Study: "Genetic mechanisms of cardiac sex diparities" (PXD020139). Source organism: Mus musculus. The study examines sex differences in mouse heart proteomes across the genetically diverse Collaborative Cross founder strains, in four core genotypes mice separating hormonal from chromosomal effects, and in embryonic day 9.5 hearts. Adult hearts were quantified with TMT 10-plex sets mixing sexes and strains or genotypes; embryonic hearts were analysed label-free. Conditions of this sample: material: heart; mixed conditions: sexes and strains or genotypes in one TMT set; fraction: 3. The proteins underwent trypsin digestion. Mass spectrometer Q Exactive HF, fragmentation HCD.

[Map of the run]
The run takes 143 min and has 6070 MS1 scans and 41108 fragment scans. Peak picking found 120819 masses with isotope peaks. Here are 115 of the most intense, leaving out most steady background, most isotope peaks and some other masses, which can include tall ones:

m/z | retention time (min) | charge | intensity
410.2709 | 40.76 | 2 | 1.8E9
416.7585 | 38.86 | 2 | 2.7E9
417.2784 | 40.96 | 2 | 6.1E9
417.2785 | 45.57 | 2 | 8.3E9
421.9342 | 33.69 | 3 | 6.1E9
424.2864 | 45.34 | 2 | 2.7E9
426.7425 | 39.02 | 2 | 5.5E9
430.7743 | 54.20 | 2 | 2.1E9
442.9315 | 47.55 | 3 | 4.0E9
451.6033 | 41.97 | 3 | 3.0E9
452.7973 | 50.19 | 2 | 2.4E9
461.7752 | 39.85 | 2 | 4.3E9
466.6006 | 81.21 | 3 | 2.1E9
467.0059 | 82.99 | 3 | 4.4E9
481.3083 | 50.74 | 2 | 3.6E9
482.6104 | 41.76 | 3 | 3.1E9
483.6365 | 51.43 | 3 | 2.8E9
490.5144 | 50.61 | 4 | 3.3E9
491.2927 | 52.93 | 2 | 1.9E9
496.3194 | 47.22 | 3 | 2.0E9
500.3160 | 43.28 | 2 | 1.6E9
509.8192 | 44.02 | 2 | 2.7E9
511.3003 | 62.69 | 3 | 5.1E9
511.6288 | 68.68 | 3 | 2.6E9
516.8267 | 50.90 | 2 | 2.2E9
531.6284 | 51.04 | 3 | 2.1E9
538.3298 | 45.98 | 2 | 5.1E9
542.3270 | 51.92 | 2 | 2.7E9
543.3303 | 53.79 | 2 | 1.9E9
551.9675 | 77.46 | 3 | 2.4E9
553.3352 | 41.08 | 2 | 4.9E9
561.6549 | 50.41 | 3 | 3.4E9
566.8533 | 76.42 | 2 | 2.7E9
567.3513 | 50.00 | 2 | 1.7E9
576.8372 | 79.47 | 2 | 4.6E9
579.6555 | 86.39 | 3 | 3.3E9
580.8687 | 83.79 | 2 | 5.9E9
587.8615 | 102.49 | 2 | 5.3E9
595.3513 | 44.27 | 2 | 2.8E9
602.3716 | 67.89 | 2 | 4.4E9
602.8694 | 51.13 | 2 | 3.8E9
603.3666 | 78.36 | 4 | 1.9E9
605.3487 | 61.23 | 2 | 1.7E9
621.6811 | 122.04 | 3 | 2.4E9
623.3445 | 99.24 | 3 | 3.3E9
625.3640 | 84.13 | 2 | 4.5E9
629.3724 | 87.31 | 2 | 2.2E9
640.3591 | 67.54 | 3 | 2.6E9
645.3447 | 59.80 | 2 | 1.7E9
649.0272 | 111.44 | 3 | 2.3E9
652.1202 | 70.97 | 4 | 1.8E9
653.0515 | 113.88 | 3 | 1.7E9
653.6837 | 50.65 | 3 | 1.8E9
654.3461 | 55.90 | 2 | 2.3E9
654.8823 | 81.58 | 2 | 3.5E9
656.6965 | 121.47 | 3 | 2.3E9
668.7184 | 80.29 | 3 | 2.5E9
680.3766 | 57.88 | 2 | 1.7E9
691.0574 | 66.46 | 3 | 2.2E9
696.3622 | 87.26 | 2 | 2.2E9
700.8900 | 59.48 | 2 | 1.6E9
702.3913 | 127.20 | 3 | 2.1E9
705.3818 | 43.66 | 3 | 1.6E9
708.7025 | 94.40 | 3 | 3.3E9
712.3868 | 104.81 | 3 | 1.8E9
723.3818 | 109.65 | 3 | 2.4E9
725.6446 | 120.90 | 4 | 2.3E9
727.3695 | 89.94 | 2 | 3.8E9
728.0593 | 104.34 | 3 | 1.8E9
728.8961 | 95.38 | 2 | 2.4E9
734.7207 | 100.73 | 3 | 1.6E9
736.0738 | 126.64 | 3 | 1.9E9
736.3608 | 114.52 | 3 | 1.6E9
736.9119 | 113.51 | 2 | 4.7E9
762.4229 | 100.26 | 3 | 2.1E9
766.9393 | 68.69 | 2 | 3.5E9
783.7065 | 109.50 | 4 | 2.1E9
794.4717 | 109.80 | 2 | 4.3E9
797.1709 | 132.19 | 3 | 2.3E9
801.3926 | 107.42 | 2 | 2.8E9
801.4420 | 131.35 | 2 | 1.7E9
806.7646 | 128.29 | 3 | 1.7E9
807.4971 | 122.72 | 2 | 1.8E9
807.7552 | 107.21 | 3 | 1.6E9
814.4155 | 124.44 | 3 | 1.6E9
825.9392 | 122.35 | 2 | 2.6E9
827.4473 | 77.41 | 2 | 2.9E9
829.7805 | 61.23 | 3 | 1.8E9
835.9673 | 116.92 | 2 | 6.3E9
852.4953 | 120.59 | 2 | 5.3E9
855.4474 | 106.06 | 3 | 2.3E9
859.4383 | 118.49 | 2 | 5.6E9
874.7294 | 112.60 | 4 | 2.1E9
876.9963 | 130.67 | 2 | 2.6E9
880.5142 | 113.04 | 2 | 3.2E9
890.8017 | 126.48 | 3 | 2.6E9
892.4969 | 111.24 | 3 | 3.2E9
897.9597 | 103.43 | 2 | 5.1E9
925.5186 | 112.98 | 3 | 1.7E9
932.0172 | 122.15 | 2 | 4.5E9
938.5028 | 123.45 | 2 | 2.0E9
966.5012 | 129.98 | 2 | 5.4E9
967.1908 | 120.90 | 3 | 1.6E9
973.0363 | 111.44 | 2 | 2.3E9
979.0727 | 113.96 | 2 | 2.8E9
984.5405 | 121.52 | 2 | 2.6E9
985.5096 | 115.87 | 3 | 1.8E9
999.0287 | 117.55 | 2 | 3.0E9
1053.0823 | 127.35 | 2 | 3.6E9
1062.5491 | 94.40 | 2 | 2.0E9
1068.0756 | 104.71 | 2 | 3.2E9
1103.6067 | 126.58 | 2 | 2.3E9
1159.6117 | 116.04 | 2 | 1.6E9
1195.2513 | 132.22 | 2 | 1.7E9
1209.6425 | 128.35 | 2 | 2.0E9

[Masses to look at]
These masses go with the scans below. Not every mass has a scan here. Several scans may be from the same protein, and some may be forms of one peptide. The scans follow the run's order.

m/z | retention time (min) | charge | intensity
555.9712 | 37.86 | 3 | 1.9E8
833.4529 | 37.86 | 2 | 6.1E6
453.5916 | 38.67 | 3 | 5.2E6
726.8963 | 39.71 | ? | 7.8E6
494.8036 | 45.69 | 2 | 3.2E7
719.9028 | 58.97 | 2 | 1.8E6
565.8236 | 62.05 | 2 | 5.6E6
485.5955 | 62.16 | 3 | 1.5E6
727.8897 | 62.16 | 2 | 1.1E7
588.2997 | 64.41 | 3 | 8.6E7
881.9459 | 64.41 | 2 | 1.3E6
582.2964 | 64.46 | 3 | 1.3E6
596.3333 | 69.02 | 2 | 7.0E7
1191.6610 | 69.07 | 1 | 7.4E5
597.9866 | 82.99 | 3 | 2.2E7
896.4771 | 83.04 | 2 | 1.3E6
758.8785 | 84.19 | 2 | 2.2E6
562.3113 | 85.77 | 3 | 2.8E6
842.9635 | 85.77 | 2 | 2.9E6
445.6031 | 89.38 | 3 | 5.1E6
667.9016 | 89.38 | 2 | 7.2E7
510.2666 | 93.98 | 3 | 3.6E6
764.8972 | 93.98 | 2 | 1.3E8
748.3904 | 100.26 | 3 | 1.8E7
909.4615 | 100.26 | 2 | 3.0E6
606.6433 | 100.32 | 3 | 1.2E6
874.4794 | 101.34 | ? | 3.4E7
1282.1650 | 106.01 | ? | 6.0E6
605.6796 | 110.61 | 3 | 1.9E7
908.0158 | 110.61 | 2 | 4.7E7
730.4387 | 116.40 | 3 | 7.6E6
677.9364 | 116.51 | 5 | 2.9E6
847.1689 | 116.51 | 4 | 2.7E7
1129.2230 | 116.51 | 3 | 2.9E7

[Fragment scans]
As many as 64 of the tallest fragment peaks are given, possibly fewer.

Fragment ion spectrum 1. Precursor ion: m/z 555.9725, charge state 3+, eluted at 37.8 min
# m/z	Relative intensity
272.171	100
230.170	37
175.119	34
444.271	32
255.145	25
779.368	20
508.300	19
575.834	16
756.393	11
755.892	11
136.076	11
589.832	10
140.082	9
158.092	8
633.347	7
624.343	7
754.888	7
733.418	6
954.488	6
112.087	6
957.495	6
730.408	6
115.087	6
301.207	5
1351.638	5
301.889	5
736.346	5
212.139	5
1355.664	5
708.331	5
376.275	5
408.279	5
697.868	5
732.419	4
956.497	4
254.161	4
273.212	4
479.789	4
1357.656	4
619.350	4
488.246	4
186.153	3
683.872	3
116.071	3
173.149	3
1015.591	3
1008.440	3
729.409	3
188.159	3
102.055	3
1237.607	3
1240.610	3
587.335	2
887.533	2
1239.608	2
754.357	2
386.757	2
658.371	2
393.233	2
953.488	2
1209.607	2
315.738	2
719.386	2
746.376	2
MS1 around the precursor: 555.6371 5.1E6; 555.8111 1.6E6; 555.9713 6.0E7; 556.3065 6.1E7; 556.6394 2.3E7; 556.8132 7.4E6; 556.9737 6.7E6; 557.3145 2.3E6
What each peak is: 175.119 y1; 272.171 y2; 488.246 y4; 708.331 y6; 779.368 y7; 1008.440 y9; 301.207 b1; 386.757 b3++; 887.533 b4; 444.271 b4++; 479.789 b5++; 1015.591 b6; 508.300 b6++; 589.832 b7++; 633.347 b8++; 697.868 b9++; 158.092 y1-NH3; 254.161 y2-H2O; 255.145 y2-NH3; 624.343 b8-H2O++; 273.212 a1; 587.335 internal-K(tmt)ND; 658.371 internal-K(tmt)NDA; 102.055 E immonium; 112.087 R-NH3 immonium; 136.076 Y immonium; 230.170 whole tag
Best hit: (tmt)-AK(tmt)NDAGYSEPR (0.99)
Protein: Titin (Ttn, A2ASS6)

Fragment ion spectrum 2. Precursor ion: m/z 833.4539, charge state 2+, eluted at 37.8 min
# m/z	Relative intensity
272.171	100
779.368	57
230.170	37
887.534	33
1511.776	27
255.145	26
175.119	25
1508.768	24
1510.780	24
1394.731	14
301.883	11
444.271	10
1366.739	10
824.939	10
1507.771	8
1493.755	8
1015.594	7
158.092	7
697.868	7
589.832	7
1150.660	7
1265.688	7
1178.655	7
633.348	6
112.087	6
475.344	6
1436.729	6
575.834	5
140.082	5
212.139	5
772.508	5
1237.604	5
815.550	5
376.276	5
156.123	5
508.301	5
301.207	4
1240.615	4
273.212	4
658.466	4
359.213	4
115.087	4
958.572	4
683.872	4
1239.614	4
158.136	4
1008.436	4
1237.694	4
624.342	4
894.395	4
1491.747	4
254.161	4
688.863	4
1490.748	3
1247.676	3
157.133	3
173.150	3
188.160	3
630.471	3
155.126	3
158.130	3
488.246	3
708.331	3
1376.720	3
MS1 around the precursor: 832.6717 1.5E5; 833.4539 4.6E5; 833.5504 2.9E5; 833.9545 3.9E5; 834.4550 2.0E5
The same neutral mass as scan 1, at another charge and at about the same time. Recurring here: scan 1's b8++, b9++, y1, y2, y4, y6, y7 and y9.
What each peak is: 175.119 y1; 272.171 y2; 488.246 y4; 708.331 y6; 779.368 y7; 894.395 y8; 1008.436 y9; 301.207 b1; 658.466 b2; 772.508 b3; 887.534 b4; 958.572 b5; 1015.594 b6; 508.301 b6++; 1178.655 b7; 589.832 b7++; 1265.688 b8; 633.348 b8++; 1394.731 b9; 697.868 b9++; 158.092 y1-NH3; 254.161 y2-H2O; 255.145 y2-NH3; 1247.676 b8-H2O; 624.342 b8-H2O++; 1376.720 b9-H2O; 688.863 b9-H2O++; 273.212 a1; 630.471 a2; 1150.660 a7; 1237.694 a8; 1366.739 a9; 824.939 precursor-NH3++; 112.087 R-NH3 immonium; 230.170 whole tag
Best hit: (tmt)-AK(tmt)NDAGYSEPR (0.99)
Protein: Titin (Ttn, A2ASS6)

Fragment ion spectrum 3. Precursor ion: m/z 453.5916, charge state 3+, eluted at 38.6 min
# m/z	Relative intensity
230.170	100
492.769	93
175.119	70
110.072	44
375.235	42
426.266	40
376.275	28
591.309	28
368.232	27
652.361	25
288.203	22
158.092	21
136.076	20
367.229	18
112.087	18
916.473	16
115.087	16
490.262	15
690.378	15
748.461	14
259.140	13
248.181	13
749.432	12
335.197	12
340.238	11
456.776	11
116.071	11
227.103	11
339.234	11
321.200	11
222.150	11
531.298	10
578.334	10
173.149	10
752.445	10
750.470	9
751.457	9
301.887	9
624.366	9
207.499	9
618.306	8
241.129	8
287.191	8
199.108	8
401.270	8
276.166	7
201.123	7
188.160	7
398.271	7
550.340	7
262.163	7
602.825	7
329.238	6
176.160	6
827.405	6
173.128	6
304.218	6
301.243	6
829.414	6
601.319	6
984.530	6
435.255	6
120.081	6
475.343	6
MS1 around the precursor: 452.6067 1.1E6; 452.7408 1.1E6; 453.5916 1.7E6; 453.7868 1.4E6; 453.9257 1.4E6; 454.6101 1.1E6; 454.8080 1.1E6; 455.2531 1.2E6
What each peak is: 175.119 y1; 276.166 y2; 375.235 y3; 490.262 y4; 591.309 y5; 690.378 y6; 916.473 y8; 287.191 b1; 222.150 b2++; 335.197 b4++; 435.255 b6++; 984.530 b7; 492.769 b7++; 158.092 y1-NH3; 259.140 y2-NH3; 426.266 b2-NH3; 262.163 b3-NH3++; 652.361 b4-NH3; 173.128 internal-VT-CO; 199.108 internal-PE-CO; 201.123 internal-VT; 227.103 internal-PE; 112.087 R-NH3 immonium; 230.170 whole tag
Best hit: (tmt)-GRPEVTDVTR (0.99)
Protein: Titin (Ttn, A2ASS6)

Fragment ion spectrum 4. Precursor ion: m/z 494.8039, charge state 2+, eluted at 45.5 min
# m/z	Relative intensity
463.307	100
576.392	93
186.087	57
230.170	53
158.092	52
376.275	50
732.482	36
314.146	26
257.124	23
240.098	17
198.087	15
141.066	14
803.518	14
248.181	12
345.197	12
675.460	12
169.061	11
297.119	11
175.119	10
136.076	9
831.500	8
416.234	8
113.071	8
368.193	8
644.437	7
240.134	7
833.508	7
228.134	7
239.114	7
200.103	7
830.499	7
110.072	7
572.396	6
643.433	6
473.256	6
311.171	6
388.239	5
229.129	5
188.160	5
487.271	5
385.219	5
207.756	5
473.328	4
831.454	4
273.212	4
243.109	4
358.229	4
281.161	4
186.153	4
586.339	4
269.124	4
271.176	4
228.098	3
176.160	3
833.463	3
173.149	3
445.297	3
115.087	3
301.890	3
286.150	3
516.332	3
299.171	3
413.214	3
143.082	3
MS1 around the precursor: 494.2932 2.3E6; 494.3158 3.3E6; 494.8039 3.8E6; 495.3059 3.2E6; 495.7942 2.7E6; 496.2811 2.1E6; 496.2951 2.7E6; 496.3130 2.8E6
What each peak is: 376.275 y1; 463.307 y2; 576.392 y3; 675.460 y4; 732.482 y5; 803.518 y6; 186.087 b2; 257.124 b3; 314.146 b4; 413.214 b5; 445.297 y2-H2O; 358.229 y5-NH3++; 169.061 b2-NH3; 239.114 b3-H2O; 240.098 b3-NH3; 297.119 b4-NH3; 158.092 a2; 229.129 a3; 286.150 a4; 385.219 a5; 115.087 internal-AA-CO; 143.082 internal-AA; 200.103 internal-AAG; 228.134 internal-AGV; 299.171 internal-AAGV; 230.170 whole tag
Best hit: NAAGVISK(tmt) (0.99)
Protein: Titin (Ttn, A2ASS6)

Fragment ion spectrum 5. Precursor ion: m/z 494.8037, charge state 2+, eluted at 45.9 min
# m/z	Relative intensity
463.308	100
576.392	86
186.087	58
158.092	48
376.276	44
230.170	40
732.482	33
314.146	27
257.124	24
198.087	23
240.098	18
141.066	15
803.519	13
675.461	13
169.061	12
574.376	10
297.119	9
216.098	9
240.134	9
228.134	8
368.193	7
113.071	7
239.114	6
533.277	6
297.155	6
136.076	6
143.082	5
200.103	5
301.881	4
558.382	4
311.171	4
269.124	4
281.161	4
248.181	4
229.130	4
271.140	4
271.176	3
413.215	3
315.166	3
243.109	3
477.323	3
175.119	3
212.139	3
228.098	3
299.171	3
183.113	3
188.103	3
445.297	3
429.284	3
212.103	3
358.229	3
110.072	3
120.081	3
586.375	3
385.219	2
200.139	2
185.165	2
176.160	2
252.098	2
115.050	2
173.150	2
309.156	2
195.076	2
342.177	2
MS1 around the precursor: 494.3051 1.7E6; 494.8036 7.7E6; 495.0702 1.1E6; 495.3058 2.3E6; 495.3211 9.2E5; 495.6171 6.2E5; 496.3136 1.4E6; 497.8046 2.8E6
Same precursor as scan 4 and at about the same time. Recurring here: scan 4's b4, b5, y1, y2, y3, y4, y5 and y6.
What each peak is: 376.276 y1; 463.308 y2; 576.392 y3; 675.461 y4; 732.482 y5; 803.519 y6; 186.087 b2; 257.124 b3; 314.146 b4; 413.215 b5; 445.297 y2-H2O; 558.382 y3-H2O; 358.229 y5-NH3++; 169.061 b2-NH3; 239.114 b3-H2O; 240.098 b3-NH3; 297.119 b4-NH3; 158.092 a2; 229.130 a3; 385.219 a5; 143.082 internal-AA; 200.103 internal-AAG; 228.134 internal-AGV; 299.171 internal-AAGV; 230.170 whole tag
Best hit: NAAGVISK(tmt) (0.99)
Protein: Titin (Ttn, A2ASS6)

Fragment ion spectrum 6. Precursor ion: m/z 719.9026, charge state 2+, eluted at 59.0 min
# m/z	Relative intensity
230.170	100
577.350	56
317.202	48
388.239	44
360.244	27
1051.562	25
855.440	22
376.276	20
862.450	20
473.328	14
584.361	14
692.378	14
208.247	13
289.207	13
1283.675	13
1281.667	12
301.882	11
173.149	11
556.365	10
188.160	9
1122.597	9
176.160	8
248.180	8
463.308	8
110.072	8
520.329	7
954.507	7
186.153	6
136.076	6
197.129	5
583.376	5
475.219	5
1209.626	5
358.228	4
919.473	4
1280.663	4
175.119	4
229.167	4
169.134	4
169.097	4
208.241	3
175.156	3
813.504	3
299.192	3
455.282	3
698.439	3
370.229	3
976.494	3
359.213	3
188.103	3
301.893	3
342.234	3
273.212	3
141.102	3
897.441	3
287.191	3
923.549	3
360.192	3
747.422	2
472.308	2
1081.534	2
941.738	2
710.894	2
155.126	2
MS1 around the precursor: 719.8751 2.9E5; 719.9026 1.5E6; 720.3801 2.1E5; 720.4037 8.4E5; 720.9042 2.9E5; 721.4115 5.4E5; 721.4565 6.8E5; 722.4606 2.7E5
What each peak is: 376.276 y1; 463.308 y2; 520.329 y3; 577.350 y4; 692.378 y5; 855.440 y6; 954.507 y7; 1051.562 y8; 1122.597 y9; 317.202 b1; 388.239 b2; 584.361 b4; 747.422 b5; 862.450 b6; 919.473 b7; 976.494 b8; 370.229 b2-H2O; 289.207 a1; 360.244 a2; 556.365 a4; 710.894 precursor-H2O++; 141.102 internal-AP-CO; 169.097 internal-AP; 169.134 internal-PV-CO; 197.129 internal-PV; 360.192 internal-PVY; 475.219 internal-PVYD; 136.076 Y immonium; 230.170 whole tag
Best hit: (tmt)-SAPVYDGGSK(tmt) (0.99)
Protein: Titin (Ttn, A2ASS6)

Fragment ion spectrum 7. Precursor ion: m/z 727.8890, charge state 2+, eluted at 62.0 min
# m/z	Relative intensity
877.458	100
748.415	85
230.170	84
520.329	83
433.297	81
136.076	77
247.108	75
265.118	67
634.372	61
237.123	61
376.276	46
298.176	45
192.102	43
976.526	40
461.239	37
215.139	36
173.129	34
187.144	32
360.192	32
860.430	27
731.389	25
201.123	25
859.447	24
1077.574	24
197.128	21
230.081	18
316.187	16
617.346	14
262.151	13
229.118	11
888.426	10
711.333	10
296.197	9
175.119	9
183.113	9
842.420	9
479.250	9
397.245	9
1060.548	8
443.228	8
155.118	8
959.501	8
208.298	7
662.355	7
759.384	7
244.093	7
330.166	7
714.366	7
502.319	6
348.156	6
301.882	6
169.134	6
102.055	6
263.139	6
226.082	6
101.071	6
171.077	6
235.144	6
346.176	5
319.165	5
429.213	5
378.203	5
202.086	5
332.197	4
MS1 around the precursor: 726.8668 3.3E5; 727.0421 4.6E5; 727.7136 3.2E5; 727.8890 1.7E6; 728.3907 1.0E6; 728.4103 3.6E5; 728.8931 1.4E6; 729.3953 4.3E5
What each peak is: 376.276 y1; 433.297 y2; 520.329 y3; 634.372 y4; 748.415 y5; 877.458 y6; 976.526 y7; 1077.574 y8; 265.118 b2; 378.203 b3; 479.250 b4; 502.319 y3-H2O; 617.346 y4-NH3; 731.389 y5-NH3; 859.447 y6-H2O; 860.430 y6-NH3; 959.501 y7-NH3; 1060.548 y8-NH3; 247.108 b2-H2O; 360.192 b3-H2O; 461.239 b4-H2O; 237.123 a2; 173.129 internal-TV-CO; 183.113 internal-TV-H2O; 187.144 internal-TL-CO; 197.128 internal-TL-H2O; 201.123 internal-TV; 215.139 internal-TL; 226.082 internal-EN-H2O; 229.118 internal-VE; 244.093 internal-EN; 298.176 internal-TLT-H2O; 316.187 internal-TLT; 330.166 internal-TVE; 102.055 E immonium; 136.076 Y immonium; 230.170 whole tag
Best hit: YTLTVENNSGK(tmt) (0.99)
Protein: Titin (Ttn, A2ASS6)

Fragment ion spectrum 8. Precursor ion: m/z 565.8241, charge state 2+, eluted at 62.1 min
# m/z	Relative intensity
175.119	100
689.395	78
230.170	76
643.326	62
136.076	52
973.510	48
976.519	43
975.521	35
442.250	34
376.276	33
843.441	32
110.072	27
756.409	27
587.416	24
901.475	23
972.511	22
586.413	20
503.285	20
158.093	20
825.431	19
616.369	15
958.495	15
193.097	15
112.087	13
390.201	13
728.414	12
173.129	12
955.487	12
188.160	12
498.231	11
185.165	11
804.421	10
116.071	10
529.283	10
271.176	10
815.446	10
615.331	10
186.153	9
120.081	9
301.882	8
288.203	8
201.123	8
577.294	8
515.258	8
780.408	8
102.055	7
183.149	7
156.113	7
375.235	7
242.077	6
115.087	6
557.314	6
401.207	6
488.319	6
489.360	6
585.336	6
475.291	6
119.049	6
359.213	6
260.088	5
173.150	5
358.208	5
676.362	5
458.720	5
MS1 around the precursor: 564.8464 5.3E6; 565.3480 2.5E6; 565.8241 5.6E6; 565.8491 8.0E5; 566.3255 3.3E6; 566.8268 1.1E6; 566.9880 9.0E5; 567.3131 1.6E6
What each peak is: 175.119 y1; 288.203 y2; 375.235 y3; 488.319 y4; 689.395 y6; 804.421 y7; 442.250 b2; 529.283 b3; 643.326 b4; 756.409 b5; 843.441 b6; 158.093 y1-NH3; 271.176 y2-NH3; 358.208 y3-NH3; 585.336 y5-NH3; 825.431 b6-H2O; 615.331 a4; 728.414 a5; 815.446 a6; 557.314 precursor-NH3++; 112.087 R-NH3 immonium; 230.170 whole tag
Best hit: (tmt)-PDSNLSIR (0.99)
Protein: Titin (Ttn, A2ASS6)

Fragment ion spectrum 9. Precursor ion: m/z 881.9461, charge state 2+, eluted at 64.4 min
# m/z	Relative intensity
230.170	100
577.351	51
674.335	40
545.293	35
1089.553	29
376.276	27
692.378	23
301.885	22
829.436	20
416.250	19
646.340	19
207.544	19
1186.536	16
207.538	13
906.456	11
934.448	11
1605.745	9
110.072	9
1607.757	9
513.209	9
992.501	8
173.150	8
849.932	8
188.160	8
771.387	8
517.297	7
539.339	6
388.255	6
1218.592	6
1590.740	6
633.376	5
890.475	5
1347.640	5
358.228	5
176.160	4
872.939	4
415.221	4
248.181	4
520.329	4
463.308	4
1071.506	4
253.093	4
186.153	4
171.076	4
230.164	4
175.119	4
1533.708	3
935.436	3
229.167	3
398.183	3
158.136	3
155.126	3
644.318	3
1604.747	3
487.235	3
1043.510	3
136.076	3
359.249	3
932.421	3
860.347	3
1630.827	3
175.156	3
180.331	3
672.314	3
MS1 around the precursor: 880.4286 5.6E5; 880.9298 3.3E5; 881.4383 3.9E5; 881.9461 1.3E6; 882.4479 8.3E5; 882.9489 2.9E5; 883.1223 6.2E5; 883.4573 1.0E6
What each peak is: 376.276 y1; 463.308 y2; 520.329 y3; 577.351 y4; 692.378 y5; 829.436 y6; 415.221 y6++; 992.501 y7; 1089.553 y8; 1218.592 y9; 1347.640 y10; 416.250 b1; 545.293 b2; 674.335 b3; 771.387 b4; 934.448 b5; 1071.506 b6; 1186.536 b7; 359.249 y1-NH3; 388.255 a1; 517.297 a2; 646.340 a3; 906.456 a5; 1043.510 a6; 872.939 precursor-H2O++; 253.093 internal-HD; 398.183 internal-PYH; 513.209 internal-PYHD; 110.072 H immonium; 136.076 Y immonium; 230.170 whole tag
Best hit: (tmt)-WEEPYHDGGSK(tmt) (0.99)
Protein: Titin (Ttn, A2ASS6)

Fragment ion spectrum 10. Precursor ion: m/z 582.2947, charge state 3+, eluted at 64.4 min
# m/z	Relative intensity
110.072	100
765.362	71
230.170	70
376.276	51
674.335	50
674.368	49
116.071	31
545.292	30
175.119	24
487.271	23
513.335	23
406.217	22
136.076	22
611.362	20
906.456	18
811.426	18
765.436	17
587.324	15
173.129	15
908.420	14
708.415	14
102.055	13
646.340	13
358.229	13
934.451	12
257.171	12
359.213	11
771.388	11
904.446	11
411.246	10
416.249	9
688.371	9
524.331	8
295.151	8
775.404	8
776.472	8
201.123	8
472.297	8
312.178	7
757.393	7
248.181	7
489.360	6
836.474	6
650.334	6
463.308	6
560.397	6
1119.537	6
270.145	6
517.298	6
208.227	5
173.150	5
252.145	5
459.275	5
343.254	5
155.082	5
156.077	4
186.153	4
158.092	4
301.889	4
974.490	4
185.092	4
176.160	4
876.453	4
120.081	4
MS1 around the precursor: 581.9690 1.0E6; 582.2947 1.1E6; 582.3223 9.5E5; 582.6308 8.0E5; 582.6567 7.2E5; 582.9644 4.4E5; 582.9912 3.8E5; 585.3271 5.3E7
Relative to scan 9, the neutral mass is about 18.02 Da lighter. Recurring here: scan 9's b1, b2, b3, b4, b5, y1 and y2. Shifted by that mass, divided by the ion's charge: that scan's y5 to 674.368, y6 to 811.426, y6++ to 406.217, y7 to 974.490.
What each peak is: 376.276 y1; 463.308 y2; 674.368 y5; 811.426 y6; 406.217 y6++; 974.490 y7; 416.249 b1; 545.292 b2; 674.335 b3; 771.388 b4; 934.451 b5; 517.298 a2; 646.340 a3; 906.456 a5; 102.055 E immonium; 110.072 H immonium; 136.076 Y immonium; 230.170 whole tag
Best hit: (tmt)-WEEPYHD(-h2o)GGSK(tmt) (0.85) or another sequence or form (0.15)
Protein: Titin (Ttn, A2ASS6)

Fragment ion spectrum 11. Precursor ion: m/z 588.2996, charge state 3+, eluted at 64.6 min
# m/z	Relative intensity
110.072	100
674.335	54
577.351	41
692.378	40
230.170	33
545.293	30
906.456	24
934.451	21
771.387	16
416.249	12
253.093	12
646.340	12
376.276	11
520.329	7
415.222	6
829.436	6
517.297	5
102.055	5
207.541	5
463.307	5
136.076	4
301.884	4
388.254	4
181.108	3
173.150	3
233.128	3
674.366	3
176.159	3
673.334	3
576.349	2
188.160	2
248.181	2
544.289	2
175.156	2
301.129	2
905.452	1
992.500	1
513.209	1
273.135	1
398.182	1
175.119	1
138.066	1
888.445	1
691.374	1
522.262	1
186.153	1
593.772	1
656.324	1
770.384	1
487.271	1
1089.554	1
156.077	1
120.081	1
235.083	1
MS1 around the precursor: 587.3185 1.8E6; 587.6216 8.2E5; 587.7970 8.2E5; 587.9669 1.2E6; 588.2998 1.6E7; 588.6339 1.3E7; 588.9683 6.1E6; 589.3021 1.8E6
The same neutral mass as scan 9, at another charge and at about the same time. The peaks in common include that scan's y2, y3, y4, y5, y6, y6++, y7 and y8.
What each peak is: 376.276 y1; 463.307 y2; 520.329 y3; 577.351 y4; 692.378 y5; 829.436 y6; 415.222 y6++; 992.500 y7; 1089.554 y8; 416.249 b1; 545.293 b2; 674.335 b3; 771.387 b4; 934.451 b5; 593.772 b7++; 674.366 y5-H2O; 656.324 b3-H2O; 388.254 a1; 517.297 a2; 646.340 a3; 906.456 a5; 253.093 internal-HD; 273.135 internal-YH-CO; 301.129 internal-YH; 398.182 internal-PYH; 513.209 internal-PYHD; 102.055 E immonium; 110.072 H immonium; 136.076 Y immonium; 230.170 whole tag
Best hit: (tmt)-WEEPYHDGGSK(tmt) (0.99)
Protein: Titin (Ttn, A2ASS6)

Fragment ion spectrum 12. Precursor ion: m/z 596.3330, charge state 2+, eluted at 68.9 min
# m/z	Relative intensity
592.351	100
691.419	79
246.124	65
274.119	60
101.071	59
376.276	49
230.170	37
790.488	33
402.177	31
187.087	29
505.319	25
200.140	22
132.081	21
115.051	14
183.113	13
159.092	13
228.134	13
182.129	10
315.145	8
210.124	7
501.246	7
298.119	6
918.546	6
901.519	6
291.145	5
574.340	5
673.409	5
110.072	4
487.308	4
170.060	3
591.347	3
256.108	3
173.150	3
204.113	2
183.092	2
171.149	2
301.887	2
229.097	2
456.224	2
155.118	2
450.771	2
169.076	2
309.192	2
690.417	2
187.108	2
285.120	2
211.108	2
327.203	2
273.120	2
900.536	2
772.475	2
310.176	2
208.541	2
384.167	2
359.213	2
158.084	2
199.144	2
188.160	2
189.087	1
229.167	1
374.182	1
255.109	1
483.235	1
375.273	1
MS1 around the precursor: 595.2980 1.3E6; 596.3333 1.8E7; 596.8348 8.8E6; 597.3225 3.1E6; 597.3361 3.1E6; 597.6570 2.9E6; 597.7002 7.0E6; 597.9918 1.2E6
What each peak is: 376.276 y1; 505.319 y2; 592.351 y3; 691.419 y4; 790.488 y5; 918.546 y6; 274.119 b2; 402.177 b3; 501.246 b4; 487.308 y2-H2O; 574.340 y3-H2O; 673.409 y4-H2O; 772.475 y5-H2O; 900.536 y6-H2O; 901.519 y6-NH3; 450.771 y6-H2O++; 256.108 b2-H2O; 384.167 b3-H2O; 483.235 b4-H2O; 246.124 a2; 374.182 a3; 171.149 internal-VV-CO; 187.108 internal-VS; 199.144 internal-VV; 200.140 internal-QV-CO; 228.134 internal-QV; 315.145 internal-WQ; 327.203 internal-QVV; 101.071 Q immonium; 159.092 W immonium; 230.170 whole tag
Best hit: SWQVVSEK(tmt) (0.99)
Protein: Titin (Ttn, A2ASS6)

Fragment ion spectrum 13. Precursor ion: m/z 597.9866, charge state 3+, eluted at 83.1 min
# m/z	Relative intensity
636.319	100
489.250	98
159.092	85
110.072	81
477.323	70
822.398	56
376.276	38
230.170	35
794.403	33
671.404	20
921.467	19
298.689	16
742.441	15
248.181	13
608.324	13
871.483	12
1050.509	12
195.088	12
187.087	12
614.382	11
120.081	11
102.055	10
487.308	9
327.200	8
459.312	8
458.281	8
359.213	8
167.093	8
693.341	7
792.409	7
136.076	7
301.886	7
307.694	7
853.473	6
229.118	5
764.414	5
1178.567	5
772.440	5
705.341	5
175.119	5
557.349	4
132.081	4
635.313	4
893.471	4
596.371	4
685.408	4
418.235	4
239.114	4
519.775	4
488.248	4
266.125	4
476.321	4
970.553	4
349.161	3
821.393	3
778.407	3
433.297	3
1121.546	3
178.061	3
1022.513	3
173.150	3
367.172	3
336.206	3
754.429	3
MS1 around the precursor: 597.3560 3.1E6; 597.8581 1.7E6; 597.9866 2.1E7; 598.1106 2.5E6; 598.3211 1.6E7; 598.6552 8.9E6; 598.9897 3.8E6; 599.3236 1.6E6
What each peak is: 376.276 y1; 477.323 y2; 614.382 y3; 307.694 y3++; 671.404 y4; 336.206 y4++; 742.441 y5; 871.483 y6; 970.553 y7; 489.250 b3; 636.319 b4; 822.398 b5; 921.467 b6; 1050.509 b7; 1121.546 b8; 1178.567 b9; 459.312 y2-H2O; 596.371 y3-H2O; 298.689 y3-H2O++; 327.200 y4-H2O++; 853.473 y6-H2O; 608.324 a4; 794.403 a5; 893.471 a6; 1022.513 a7; 167.093 internal-GH-CO; 195.088 internal-GH; 229.118 internal-VE; 239.114 internal-HT; 266.125 internal-AGH; 367.172 internal-AGHT; 102.055 E immonium; 110.072 H immonium; 120.081 F immonium; 159.092 W immonium; 230.170 whole tag
Best hit: (tmt)-GSDFWVEAGHTK(tmt) (0.99)
Protein: Titin (Ttn, A2ASS6)

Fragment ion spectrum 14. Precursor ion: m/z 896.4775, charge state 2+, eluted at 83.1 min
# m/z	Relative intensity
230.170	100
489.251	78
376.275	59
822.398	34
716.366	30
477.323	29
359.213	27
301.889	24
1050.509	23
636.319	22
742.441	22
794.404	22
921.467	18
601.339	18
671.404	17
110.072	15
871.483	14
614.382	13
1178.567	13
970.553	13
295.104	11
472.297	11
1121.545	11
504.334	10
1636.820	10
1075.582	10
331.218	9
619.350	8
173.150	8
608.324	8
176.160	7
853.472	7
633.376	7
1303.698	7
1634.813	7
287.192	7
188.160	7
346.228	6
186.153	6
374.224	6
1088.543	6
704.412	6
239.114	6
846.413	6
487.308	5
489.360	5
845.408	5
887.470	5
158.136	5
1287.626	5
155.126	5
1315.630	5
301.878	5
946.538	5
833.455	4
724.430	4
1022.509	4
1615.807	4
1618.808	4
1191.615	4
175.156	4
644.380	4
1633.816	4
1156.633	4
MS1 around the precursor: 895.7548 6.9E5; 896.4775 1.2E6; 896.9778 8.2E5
The same neutral mass as scan 13, at another charge and at about the same time. Recurring here: that scan's b9, y1, y2, y3, y4, y5, y6 and y7.
What each peak is: 376.275 y1; 477.323 y2; 614.382 y3; 671.404 y4; 742.441 y5; 871.483 y6; 970.553 y7; 1156.633 y8; 1303.698 y9; 287.192 b1; 374.224 b2; 489.251 b3; 636.319 b4; 822.398 b5; 921.467 b6; 1050.509 b7; 1121.545 b8; 1178.567 b9; 1315.630 b10; 724.430 y5-H2O; 853.472 y6-H2O; 346.228 a2; 608.324 a4; 794.404 a5; 1022.509 a7; 1287.626 a10; 887.470 precursor-H2O++; 239.114 internal-HT; 110.072 H immonium; 230.170 whole tag
Best hit: (tmt)-GSDFWVEAGHTK(tmt) (0.99)
Protein: Titin (Ttn, A2ASS6)

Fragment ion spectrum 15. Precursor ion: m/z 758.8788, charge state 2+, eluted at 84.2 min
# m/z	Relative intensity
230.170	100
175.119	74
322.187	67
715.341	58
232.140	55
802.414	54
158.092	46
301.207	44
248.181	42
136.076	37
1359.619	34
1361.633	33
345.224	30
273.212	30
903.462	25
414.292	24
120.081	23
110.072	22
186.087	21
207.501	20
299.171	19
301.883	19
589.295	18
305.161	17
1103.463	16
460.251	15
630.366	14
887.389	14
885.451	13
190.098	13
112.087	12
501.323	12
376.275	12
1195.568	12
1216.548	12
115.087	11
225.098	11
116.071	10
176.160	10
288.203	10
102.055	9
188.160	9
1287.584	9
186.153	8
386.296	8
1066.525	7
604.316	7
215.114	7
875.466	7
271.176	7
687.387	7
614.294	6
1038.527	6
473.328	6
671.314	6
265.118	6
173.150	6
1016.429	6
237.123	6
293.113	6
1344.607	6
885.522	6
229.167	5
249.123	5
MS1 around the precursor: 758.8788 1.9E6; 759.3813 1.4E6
What each peak is: 175.119 y1; 322.187 y2; 614.294 y4; 715.341 y5; 887.389 y7; 1016.429 y8; 1103.463 y9; 1216.548 y10; 301.207 b1; 414.292 b2; 501.323 b3; 630.366 b4; 687.387 b5; 802.414 b6; 903.462 b7; 1066.525 b8; 1195.568 b9; 158.092 y1-NH3; 305.161 y2-NH3; 885.451 b7-H2O; 273.212 a1; 386.296 a2; 473.328 a3; 875.466 a7; 1038.527 a8; 237.123 internal-TY-CO; 265.118 internal-TY; 293.113 internal-YE; 102.055 E immonium; 112.087 R-NH3 immonium; 120.081 F immonium; 136.076 Y immonium; 230.170 whole tag
Best hit: (tmt)-ALSEGDTYEFR (0.99)
Protein: Titin (Ttn, A2ASS6)

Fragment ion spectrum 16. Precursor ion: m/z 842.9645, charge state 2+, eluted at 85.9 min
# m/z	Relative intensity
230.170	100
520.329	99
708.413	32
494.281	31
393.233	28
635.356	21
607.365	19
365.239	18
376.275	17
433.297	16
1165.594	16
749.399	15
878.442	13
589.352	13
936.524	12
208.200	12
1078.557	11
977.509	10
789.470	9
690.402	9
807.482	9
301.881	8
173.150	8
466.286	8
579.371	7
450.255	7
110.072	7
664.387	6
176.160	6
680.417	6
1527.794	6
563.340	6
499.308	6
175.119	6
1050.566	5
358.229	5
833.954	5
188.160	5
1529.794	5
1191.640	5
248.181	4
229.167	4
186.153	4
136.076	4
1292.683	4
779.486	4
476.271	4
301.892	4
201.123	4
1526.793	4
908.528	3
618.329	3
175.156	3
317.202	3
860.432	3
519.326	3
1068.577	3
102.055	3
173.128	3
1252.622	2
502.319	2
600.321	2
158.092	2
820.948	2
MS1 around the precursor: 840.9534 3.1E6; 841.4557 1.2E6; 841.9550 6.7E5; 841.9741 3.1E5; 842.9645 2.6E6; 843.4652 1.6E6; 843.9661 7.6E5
Compared with scan 7, the neutral mass is about 230.15 Da heavier. The peaks in common include that scan's y1, y2 and y3.
What each peak is: 376.275 y1; 433.297 y2; 520.329 y3; 635.356 y4; 749.399 y5; 878.442 y6; 977.509 y7; 1078.557 y8; 1191.640 y9; 1292.683 y10; 393.233 b1; 494.281 b2; 607.365 b3; 708.413 b4; 807.482 b5; 936.524 b6; 1050.566 b7; 1165.594 b8; 1252.622 b9; 502.319 y3-H2O; 618.329 y4-NH3; 860.432 y6-H2O; 476.271 b2-H2O; 589.352 b3-H2O; 690.402 b4-H2O; 789.470 b5-H2O; 365.239 a1; 466.286 a2; 579.371 a3; 680.417 a4; 779.486 a5; 908.528 a6; 833.954 precursor-H2O++; 173.128 internal-TV-CO; 201.123 internal-TV; 102.055 E immonium; 136.076 Y immonium; 230.170 whole tag
Best hit: (tmt)-YTLTVENN(deam)SGK(tmt) (0.99)
Protein: Titin (Ttn, A2ASS6)

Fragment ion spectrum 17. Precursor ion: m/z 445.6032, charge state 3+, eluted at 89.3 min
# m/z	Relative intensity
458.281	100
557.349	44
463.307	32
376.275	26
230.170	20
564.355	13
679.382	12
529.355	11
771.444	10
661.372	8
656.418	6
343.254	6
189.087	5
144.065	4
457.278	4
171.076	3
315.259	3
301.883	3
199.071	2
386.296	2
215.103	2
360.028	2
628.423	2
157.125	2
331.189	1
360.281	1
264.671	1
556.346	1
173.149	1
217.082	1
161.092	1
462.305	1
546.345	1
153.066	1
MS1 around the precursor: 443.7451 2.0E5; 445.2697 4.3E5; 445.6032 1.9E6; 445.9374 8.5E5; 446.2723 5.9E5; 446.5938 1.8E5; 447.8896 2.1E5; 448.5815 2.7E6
What each peak is: 376.275 y1; 463.307 y2; 564.355 y3; 679.382 y4; 343.254 b1; 458.281 b2; 557.349 b3; 656.418 b4; 771.444 b5; 546.345 y3-H2O; 661.372 y4-H2O; 331.189 y4-H2O++; 315.259 a1; 529.355 a3; 628.423 a4; 161.092 internal-TS-CO; 171.076 internal-TS-H2O; 189.087 internal-TS; 199.071 internal-DT-H2O; 215.103 internal-DV; 217.082 internal-DT; 230.170 whole tag
Best hit: (tmt)-LDVVDTSK(tmt) (0.99)
Protein: Titin (Ttn, A2ASS6)

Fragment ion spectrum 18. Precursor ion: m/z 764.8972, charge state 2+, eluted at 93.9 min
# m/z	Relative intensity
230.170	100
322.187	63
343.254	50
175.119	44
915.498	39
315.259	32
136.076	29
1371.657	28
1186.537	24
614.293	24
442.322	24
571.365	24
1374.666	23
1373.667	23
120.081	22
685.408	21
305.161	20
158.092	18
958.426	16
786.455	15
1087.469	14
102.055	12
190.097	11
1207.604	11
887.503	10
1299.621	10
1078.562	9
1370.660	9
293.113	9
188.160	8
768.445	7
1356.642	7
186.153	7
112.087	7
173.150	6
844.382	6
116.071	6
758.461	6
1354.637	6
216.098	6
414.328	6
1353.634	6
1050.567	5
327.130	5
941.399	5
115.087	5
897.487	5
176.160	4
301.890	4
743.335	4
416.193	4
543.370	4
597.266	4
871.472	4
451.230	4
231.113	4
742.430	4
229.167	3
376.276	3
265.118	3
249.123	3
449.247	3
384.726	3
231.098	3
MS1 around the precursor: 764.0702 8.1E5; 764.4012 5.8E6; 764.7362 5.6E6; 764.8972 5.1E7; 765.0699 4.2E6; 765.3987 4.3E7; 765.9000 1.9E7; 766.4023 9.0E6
What each peak is: 175.119 y1; 322.187 y2; 451.230 y3; 614.293 y4; 743.335 y5; 844.382 y6; 958.426 y7; 1087.469 y8; 1186.537 y9; 343.254 b1; 442.322 b2; 571.365 b3; 685.408 b4; 786.455 b5; 915.498 b6; 1078.562 b7; 1207.604 b8; 158.092 y1-NH3; 305.161 y2-NH3; 597.266 y4-NH3; 941.399 y7-NH3; 768.445 b5-H2O; 897.487 b6-H2O; 315.259 a1; 414.328 a2; 543.370 a3; 758.461 a5; 887.503 a6; 1050.567 a7; 216.098 internal-NT; 231.098 internal-TE; 265.118 internal-EY-CO; 293.113 internal-EY; 102.055 E immonium; 112.087 R-NH3 immonium; 120.081 F immonium; 136.076 Y immonium; 230.170 whole tag
Best hit: (tmt)-LVENTEYEFR (0.99)
Protein: Titin (Ttn, A2ASS6)

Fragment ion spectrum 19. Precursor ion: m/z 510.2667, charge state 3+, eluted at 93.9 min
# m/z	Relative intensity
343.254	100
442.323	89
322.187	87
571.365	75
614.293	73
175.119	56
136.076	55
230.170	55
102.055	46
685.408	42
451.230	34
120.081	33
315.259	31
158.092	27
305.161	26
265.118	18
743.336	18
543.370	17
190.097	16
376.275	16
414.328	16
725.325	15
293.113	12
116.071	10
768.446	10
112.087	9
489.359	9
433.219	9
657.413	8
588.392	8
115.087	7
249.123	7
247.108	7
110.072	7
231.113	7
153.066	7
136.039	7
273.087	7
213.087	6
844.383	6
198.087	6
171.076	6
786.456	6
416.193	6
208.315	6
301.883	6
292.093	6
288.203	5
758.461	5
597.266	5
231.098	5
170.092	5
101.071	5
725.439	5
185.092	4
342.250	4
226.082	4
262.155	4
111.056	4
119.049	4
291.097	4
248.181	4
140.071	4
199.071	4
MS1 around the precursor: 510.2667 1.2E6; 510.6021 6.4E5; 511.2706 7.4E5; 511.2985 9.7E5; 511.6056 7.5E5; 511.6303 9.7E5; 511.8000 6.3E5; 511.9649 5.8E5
Same neutral mass as scan 18, at another charge and at about the same time. Recurring here: that scan's b4, b5, y1, y2, y3, y4, y5 and y6.
What each peak is: 175.119 y1; 322.187 y2; 451.230 y3; 614.293 y4; 743.336 y5; 844.383 y6; 343.254 b1; 442.323 b2; 571.365 b3; 685.408 b4; 786.456 b5; 158.092 y1-NH3; 305.161 y2-NH3; 433.219 y3-H2O; 597.266 y4-NH3; 725.325 y5-H2O; 768.446 b5-H2O; 315.259 a1; 414.328 a2; 543.370 a3; 657.413 a4; 758.461 a5; 213.087 internal-TE-H2O; 231.098 internal-TE; 265.118 internal-EY-CO; 293.113 internal-EY; 102.055 E immonium; 112.087 R-NH3 immonium; 120.081 F immonium; 136.076 Y immonium; 230.170 whole tag
Best hit: (tmt)-LVENTEYEFR (0.99)
Protein: Titin (Ttn, A2ASS6)

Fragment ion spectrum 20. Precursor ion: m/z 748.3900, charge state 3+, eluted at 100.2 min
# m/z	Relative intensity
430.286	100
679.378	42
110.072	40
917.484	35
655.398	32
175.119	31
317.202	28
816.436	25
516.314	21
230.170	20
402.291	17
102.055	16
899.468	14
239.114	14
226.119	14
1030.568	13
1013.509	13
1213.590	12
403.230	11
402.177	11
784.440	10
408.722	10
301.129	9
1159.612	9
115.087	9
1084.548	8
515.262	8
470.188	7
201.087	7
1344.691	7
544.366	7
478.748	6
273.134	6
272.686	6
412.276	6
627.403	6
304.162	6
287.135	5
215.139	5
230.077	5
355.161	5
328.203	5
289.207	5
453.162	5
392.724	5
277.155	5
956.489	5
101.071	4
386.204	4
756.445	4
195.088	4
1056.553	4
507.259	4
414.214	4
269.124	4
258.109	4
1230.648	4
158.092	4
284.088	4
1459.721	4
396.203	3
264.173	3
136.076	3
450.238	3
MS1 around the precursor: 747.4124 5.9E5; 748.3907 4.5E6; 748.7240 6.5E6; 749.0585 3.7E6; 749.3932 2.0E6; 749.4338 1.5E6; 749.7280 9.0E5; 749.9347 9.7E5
What each peak is: 175.119 y1; 304.162 y2; 403.230 y3; 516.314 y4; 679.378 y5; 816.436 y6; 408.722 y6++; 917.484 y7; 1030.568 y8; 1159.612 y9; 1230.648 y10; 1344.691 y12; 1459.721 y13; 317.202 b1; 430.286 b2; 655.398 b4; 784.440 b5; 899.468 b6; 956.489 b7; 1013.509 b8; 1084.548 b9; 1213.590 b10; 158.092 y1-NH3; 287.135 y2-NH3; 386.204 y3-NH3; 450.238 y7-H2O++; 412.276 b2-H2O; 289.207 a1; 402.291 a2; 627.403 a4; 756.445 a5; 1056.553 a9; 201.087 internal-AE; 215.139 internal-IT; 226.119 internal-PQ; 230.077 internal-DGG; 239.114 internal-TH; 258.109 internal-QE; 273.134 internal-HY-CO; 277.155 internal-YI; 301.129 internal-HY; 355.161 internal-PQE; 402.177 internal-THY; 414.214 internal-HYI; 470.188 internal-PQED; 515.262 internal-ITHY; 101.071 Q immonium; 102.055 E immonium; 110.072 H immonium; 136.076 Y immonium; 230.170 whole tag
Best hit: (tmt)-SLPQEDGGAEITHYIVER (0.99)
Protein: Titin (Ttn, A2ASS6)

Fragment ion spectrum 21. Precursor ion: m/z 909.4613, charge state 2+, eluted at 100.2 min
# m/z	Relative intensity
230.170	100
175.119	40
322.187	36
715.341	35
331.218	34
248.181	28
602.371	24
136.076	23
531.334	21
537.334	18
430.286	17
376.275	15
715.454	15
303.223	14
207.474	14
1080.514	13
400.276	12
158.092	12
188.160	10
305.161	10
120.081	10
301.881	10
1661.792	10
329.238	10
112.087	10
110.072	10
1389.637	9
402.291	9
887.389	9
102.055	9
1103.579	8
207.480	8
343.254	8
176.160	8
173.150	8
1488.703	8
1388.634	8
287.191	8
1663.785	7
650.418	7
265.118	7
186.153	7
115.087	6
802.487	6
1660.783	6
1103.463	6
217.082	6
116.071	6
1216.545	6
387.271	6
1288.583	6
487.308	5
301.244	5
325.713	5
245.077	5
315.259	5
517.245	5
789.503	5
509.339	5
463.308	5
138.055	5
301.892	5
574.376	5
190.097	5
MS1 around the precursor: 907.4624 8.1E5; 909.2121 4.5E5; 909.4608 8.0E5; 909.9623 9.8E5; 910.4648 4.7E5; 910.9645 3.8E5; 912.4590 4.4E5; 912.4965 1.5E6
Relative to scan 15, the neutral mass is about 301.17 Da heavier. Shared peaks include scan 15's y1, y2, y5, y7, y9 and y10. Moved by the same mass: that scan's b1 to 602.371 (b4 here), b2 to 715.454 (b5 here), b3 to 802.487 (b6 here), b6 to 1103.579 (b9 here).
What each peak is: 175.119 y1; 322.187 y2; 715.341 y5; 887.389 y7; 1103.463 y9; 1216.545 y10; 1388.634 y12; 331.218 b1; 430.286 b2; 531.334 b3; 602.371 b4; 715.454 b5; 802.487 b6; 1103.579 b9; 158.092 y1-NH3; 305.161 y2-NH3; 303.223 a1; 402.291 a2; 574.376 a4; 217.082 internal-SE; 265.118 internal-TY; 102.055 E immonium; 112.087 R-NH3 immonium; 120.081 F immonium; 136.076 Y immonium; 230.170 whole tag; 1389.637 y12 13C
Best hit: (tmt)-TVTALSEGDTYEFR (0.99)
Protein: Titin (Ttn, A2ASS6)

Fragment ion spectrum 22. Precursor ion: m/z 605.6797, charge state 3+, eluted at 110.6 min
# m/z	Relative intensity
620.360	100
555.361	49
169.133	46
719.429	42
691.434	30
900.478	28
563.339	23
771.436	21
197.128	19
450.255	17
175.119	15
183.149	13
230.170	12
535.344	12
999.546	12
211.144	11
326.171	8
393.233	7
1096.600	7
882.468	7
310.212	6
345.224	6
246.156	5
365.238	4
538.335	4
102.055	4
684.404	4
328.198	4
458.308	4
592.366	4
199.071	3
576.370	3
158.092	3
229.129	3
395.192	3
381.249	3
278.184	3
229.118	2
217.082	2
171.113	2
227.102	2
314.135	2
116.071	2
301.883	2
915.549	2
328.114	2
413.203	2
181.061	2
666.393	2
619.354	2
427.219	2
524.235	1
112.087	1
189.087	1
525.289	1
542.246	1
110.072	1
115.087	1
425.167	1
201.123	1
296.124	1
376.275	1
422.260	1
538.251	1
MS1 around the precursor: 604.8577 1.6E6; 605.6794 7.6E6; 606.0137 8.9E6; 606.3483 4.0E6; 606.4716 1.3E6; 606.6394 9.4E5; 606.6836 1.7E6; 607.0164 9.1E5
What each peak is: 175.119 y1; 246.156 y2; 345.224 y3; 458.308 y4; 555.361 y5; 278.184 y5++; 684.404 y6; 771.436 y7; 900.478 y8; 999.546 y9; 1096.600 y10; 393.233 b1; 450.255 b2; 563.339 b3; 620.360 b4; 719.429 b5; 915.549 b7; 158.092 y1-NH3; 229.129 y2-NH3; 328.198 y3-NH3; 538.335 y5-NH3; 666.393 y6-H2O; 882.468 y8-H2O; 365.238 a1; 422.260 a2; 535.344 a3; 592.366 a4; 691.434 a5; 169.133 internal-VP-CO; 171.113 internal-GL; 183.149 internal-PI-CO; 189.087 internal-ES-CO; 197.128 internal-VP; 199.071 internal-ES-H2O; 201.123 internal-VE-CO; 211.144 internal-PI; 217.082 internal-ES; 227.102 internal-EP; 229.118 internal-VE; 296.124 internal-SEP-H2O; 310.212 internal-PIV; 314.135 internal-SEP; 326.171 internal-PVE; 381.249 internal-PIVA; 413.203 internal-PVES; 427.219 internal-SEPI; 542.246 internal-PVESE; 102.055 E immonium; 112.087 R-NH3 immonium; 230.170 whole tag
Best hit: (tmt)-YGLGVPVESEPIVAR (0.99)
Protein: Titin (Ttn, A2ASS6)

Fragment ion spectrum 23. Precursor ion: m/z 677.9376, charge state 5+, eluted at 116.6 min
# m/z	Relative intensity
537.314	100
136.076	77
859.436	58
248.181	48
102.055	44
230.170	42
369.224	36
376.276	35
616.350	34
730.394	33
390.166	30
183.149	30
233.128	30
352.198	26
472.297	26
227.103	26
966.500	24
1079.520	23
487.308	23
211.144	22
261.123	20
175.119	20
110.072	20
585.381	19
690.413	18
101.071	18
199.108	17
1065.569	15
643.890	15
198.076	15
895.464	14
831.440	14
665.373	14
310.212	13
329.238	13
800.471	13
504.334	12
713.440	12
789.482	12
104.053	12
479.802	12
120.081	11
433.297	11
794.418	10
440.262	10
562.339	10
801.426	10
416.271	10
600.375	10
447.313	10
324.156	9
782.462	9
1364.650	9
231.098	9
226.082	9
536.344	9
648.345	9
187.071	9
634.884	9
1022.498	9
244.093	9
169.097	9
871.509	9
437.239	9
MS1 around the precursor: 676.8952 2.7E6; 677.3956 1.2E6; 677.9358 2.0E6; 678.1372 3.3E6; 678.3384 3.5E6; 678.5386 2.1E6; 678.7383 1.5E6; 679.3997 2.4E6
What each peak is: 175.119 y1; 369.224 y3; 440.262 y4; 537.314 y5; 665.373 y6; 794.418 y7; 895.464 y8; 966.500 y9; 1065.569 y10; 329.238 b1; 416.271 b2; 487.308 b3; 616.350 b4; 730.394 b5; 859.436 b6; 1022.498 b7; 1079.520 b8; 1364.650 b11; 352.198 y3-NH3; 648.345 y6-NH3; 831.440 a6; 169.097 internal-PA; 183.149 internal-PI-CO; 187.071 internal-GE; 199.108 internal-EP-CO; 211.144 internal-PI; 226.082 internal-EN-H2O; 227.103 internal-EP; 231.098 internal-TE; 233.128 internal-PY-CO; 244.093 internal-EN; 261.123 internal-PY; 310.212 internal-PIV; 324.156 internal-PEP; 390.166 internal-EPY; 437.239 internal-PEPI; 101.071 Q immonium; 102.055 E immonium; 104.053 M immonium; 136.076 Y immonium; 230.170 whole tag
Best hit: (tmt)-VSAENEYGVGEPYEMPEPIVATEQPAPPR (0.99)
Protein: Titin (Ttn, A2ASS6)

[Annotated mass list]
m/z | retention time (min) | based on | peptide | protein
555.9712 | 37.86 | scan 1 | (tmt)-AK(tmt)NDAGYSEPR | Ttn
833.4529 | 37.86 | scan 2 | (tmt)-AK(tmt)NDAGYSEPR | Ttn
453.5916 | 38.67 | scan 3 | (tmt)-GRPEVTDVTR | Ttn
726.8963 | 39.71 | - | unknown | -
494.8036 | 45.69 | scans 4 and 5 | NAAGVISK(tmt) | Ttn
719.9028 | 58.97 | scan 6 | (tmt)-SAPVYDGGSK(tmt) | Ttn
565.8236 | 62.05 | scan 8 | (tmt)-PDSNLSIR | Ttn
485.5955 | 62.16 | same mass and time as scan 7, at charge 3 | YTLTVENNSGK(tmt) | Ttn
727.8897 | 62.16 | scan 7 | YTLTVENNSGK(tmt) | Ttn
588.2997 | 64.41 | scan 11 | (tmt)-WEEPYHDGGSK(tmt) | Ttn
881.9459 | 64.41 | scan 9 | (tmt)-WEEPYHDGGSK(tmt) | Ttn
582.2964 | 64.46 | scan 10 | (tmt)-WEEPYHD(-h2o)GGSK(tmt) | Ttn
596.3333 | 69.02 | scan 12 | SWQVVSEK(tmt) | Ttn
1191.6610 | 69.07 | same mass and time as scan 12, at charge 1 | SWQVVSEK(tmt) | Ttn
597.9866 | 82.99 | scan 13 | (tmt)-GSDFWVEAGHTK(tmt) | Ttn
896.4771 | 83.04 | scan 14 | (tmt)-GSDFWVEAGHTK(tmt) | Ttn
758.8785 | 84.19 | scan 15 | (tmt)-ALSEGDTYEFR | Ttn
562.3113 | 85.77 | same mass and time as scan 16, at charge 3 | (tmt)-YTLTVENN(deam)SGK(tmt) | Ttn
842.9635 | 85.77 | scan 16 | (tmt)-YTLTVENN(deam)SGK(tmt) | Ttn
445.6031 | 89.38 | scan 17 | (tmt)-LDVVDTSK(tmt) | Ttn
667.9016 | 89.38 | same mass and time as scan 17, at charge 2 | (tmt)-LDVVDTSK(tmt) | Ttn
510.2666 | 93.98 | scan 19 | (tmt)-LVENTEYEFR | Ttn
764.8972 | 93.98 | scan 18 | (tmt)-LVENTEYEFR | Ttn
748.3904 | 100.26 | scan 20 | (tmt)-SLPQEDGGAEITHYIVER | Ttn
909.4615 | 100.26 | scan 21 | (tmt)-TVTALSEGDTYEFR | Ttn
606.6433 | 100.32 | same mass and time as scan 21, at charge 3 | (tmt)-TVTALSEGDTYEFR | Ttn
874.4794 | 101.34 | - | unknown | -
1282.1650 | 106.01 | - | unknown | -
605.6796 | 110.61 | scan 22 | (tmt)-YGLGVPVESEPIVAR | Ttn
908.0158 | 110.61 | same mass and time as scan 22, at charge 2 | (tmt)-YGLGVPVESEPIVAR | Ttn
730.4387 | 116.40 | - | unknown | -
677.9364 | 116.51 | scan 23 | (tmt)-VSAENEYGVGEPYEMPEPIVATEQPAPPR | Ttn
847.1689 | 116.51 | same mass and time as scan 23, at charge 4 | (tmt)-VSAENEYGVGEPYEMPEPIVATEQPAPPR | Ttn
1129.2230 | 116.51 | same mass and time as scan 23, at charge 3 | (tmt)-VSAENEYGVGEPYEMPEPIVATEQPAPPR | Ttn

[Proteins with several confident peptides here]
- Scans 1, 2, 3, 4, 5, 6, 7, 8, 9, 10, 11, 12, 13, 14, 15, 16, 17, 18, 19, 20, 21, 22 and 23: 16 peptides of Titin (Ttn, A2ASS6). These scans cover residues 30183-30190, 30215-30225, 30283-30290, 30311-30339, 30341-30348, 30377-30388, 30397-30406, 30409-30419, 30650-30660, 30732-30741, 30749-30758, 30791-30804, 30809-30816, 30951-30968 and 31009-31023 of its 35213 residues.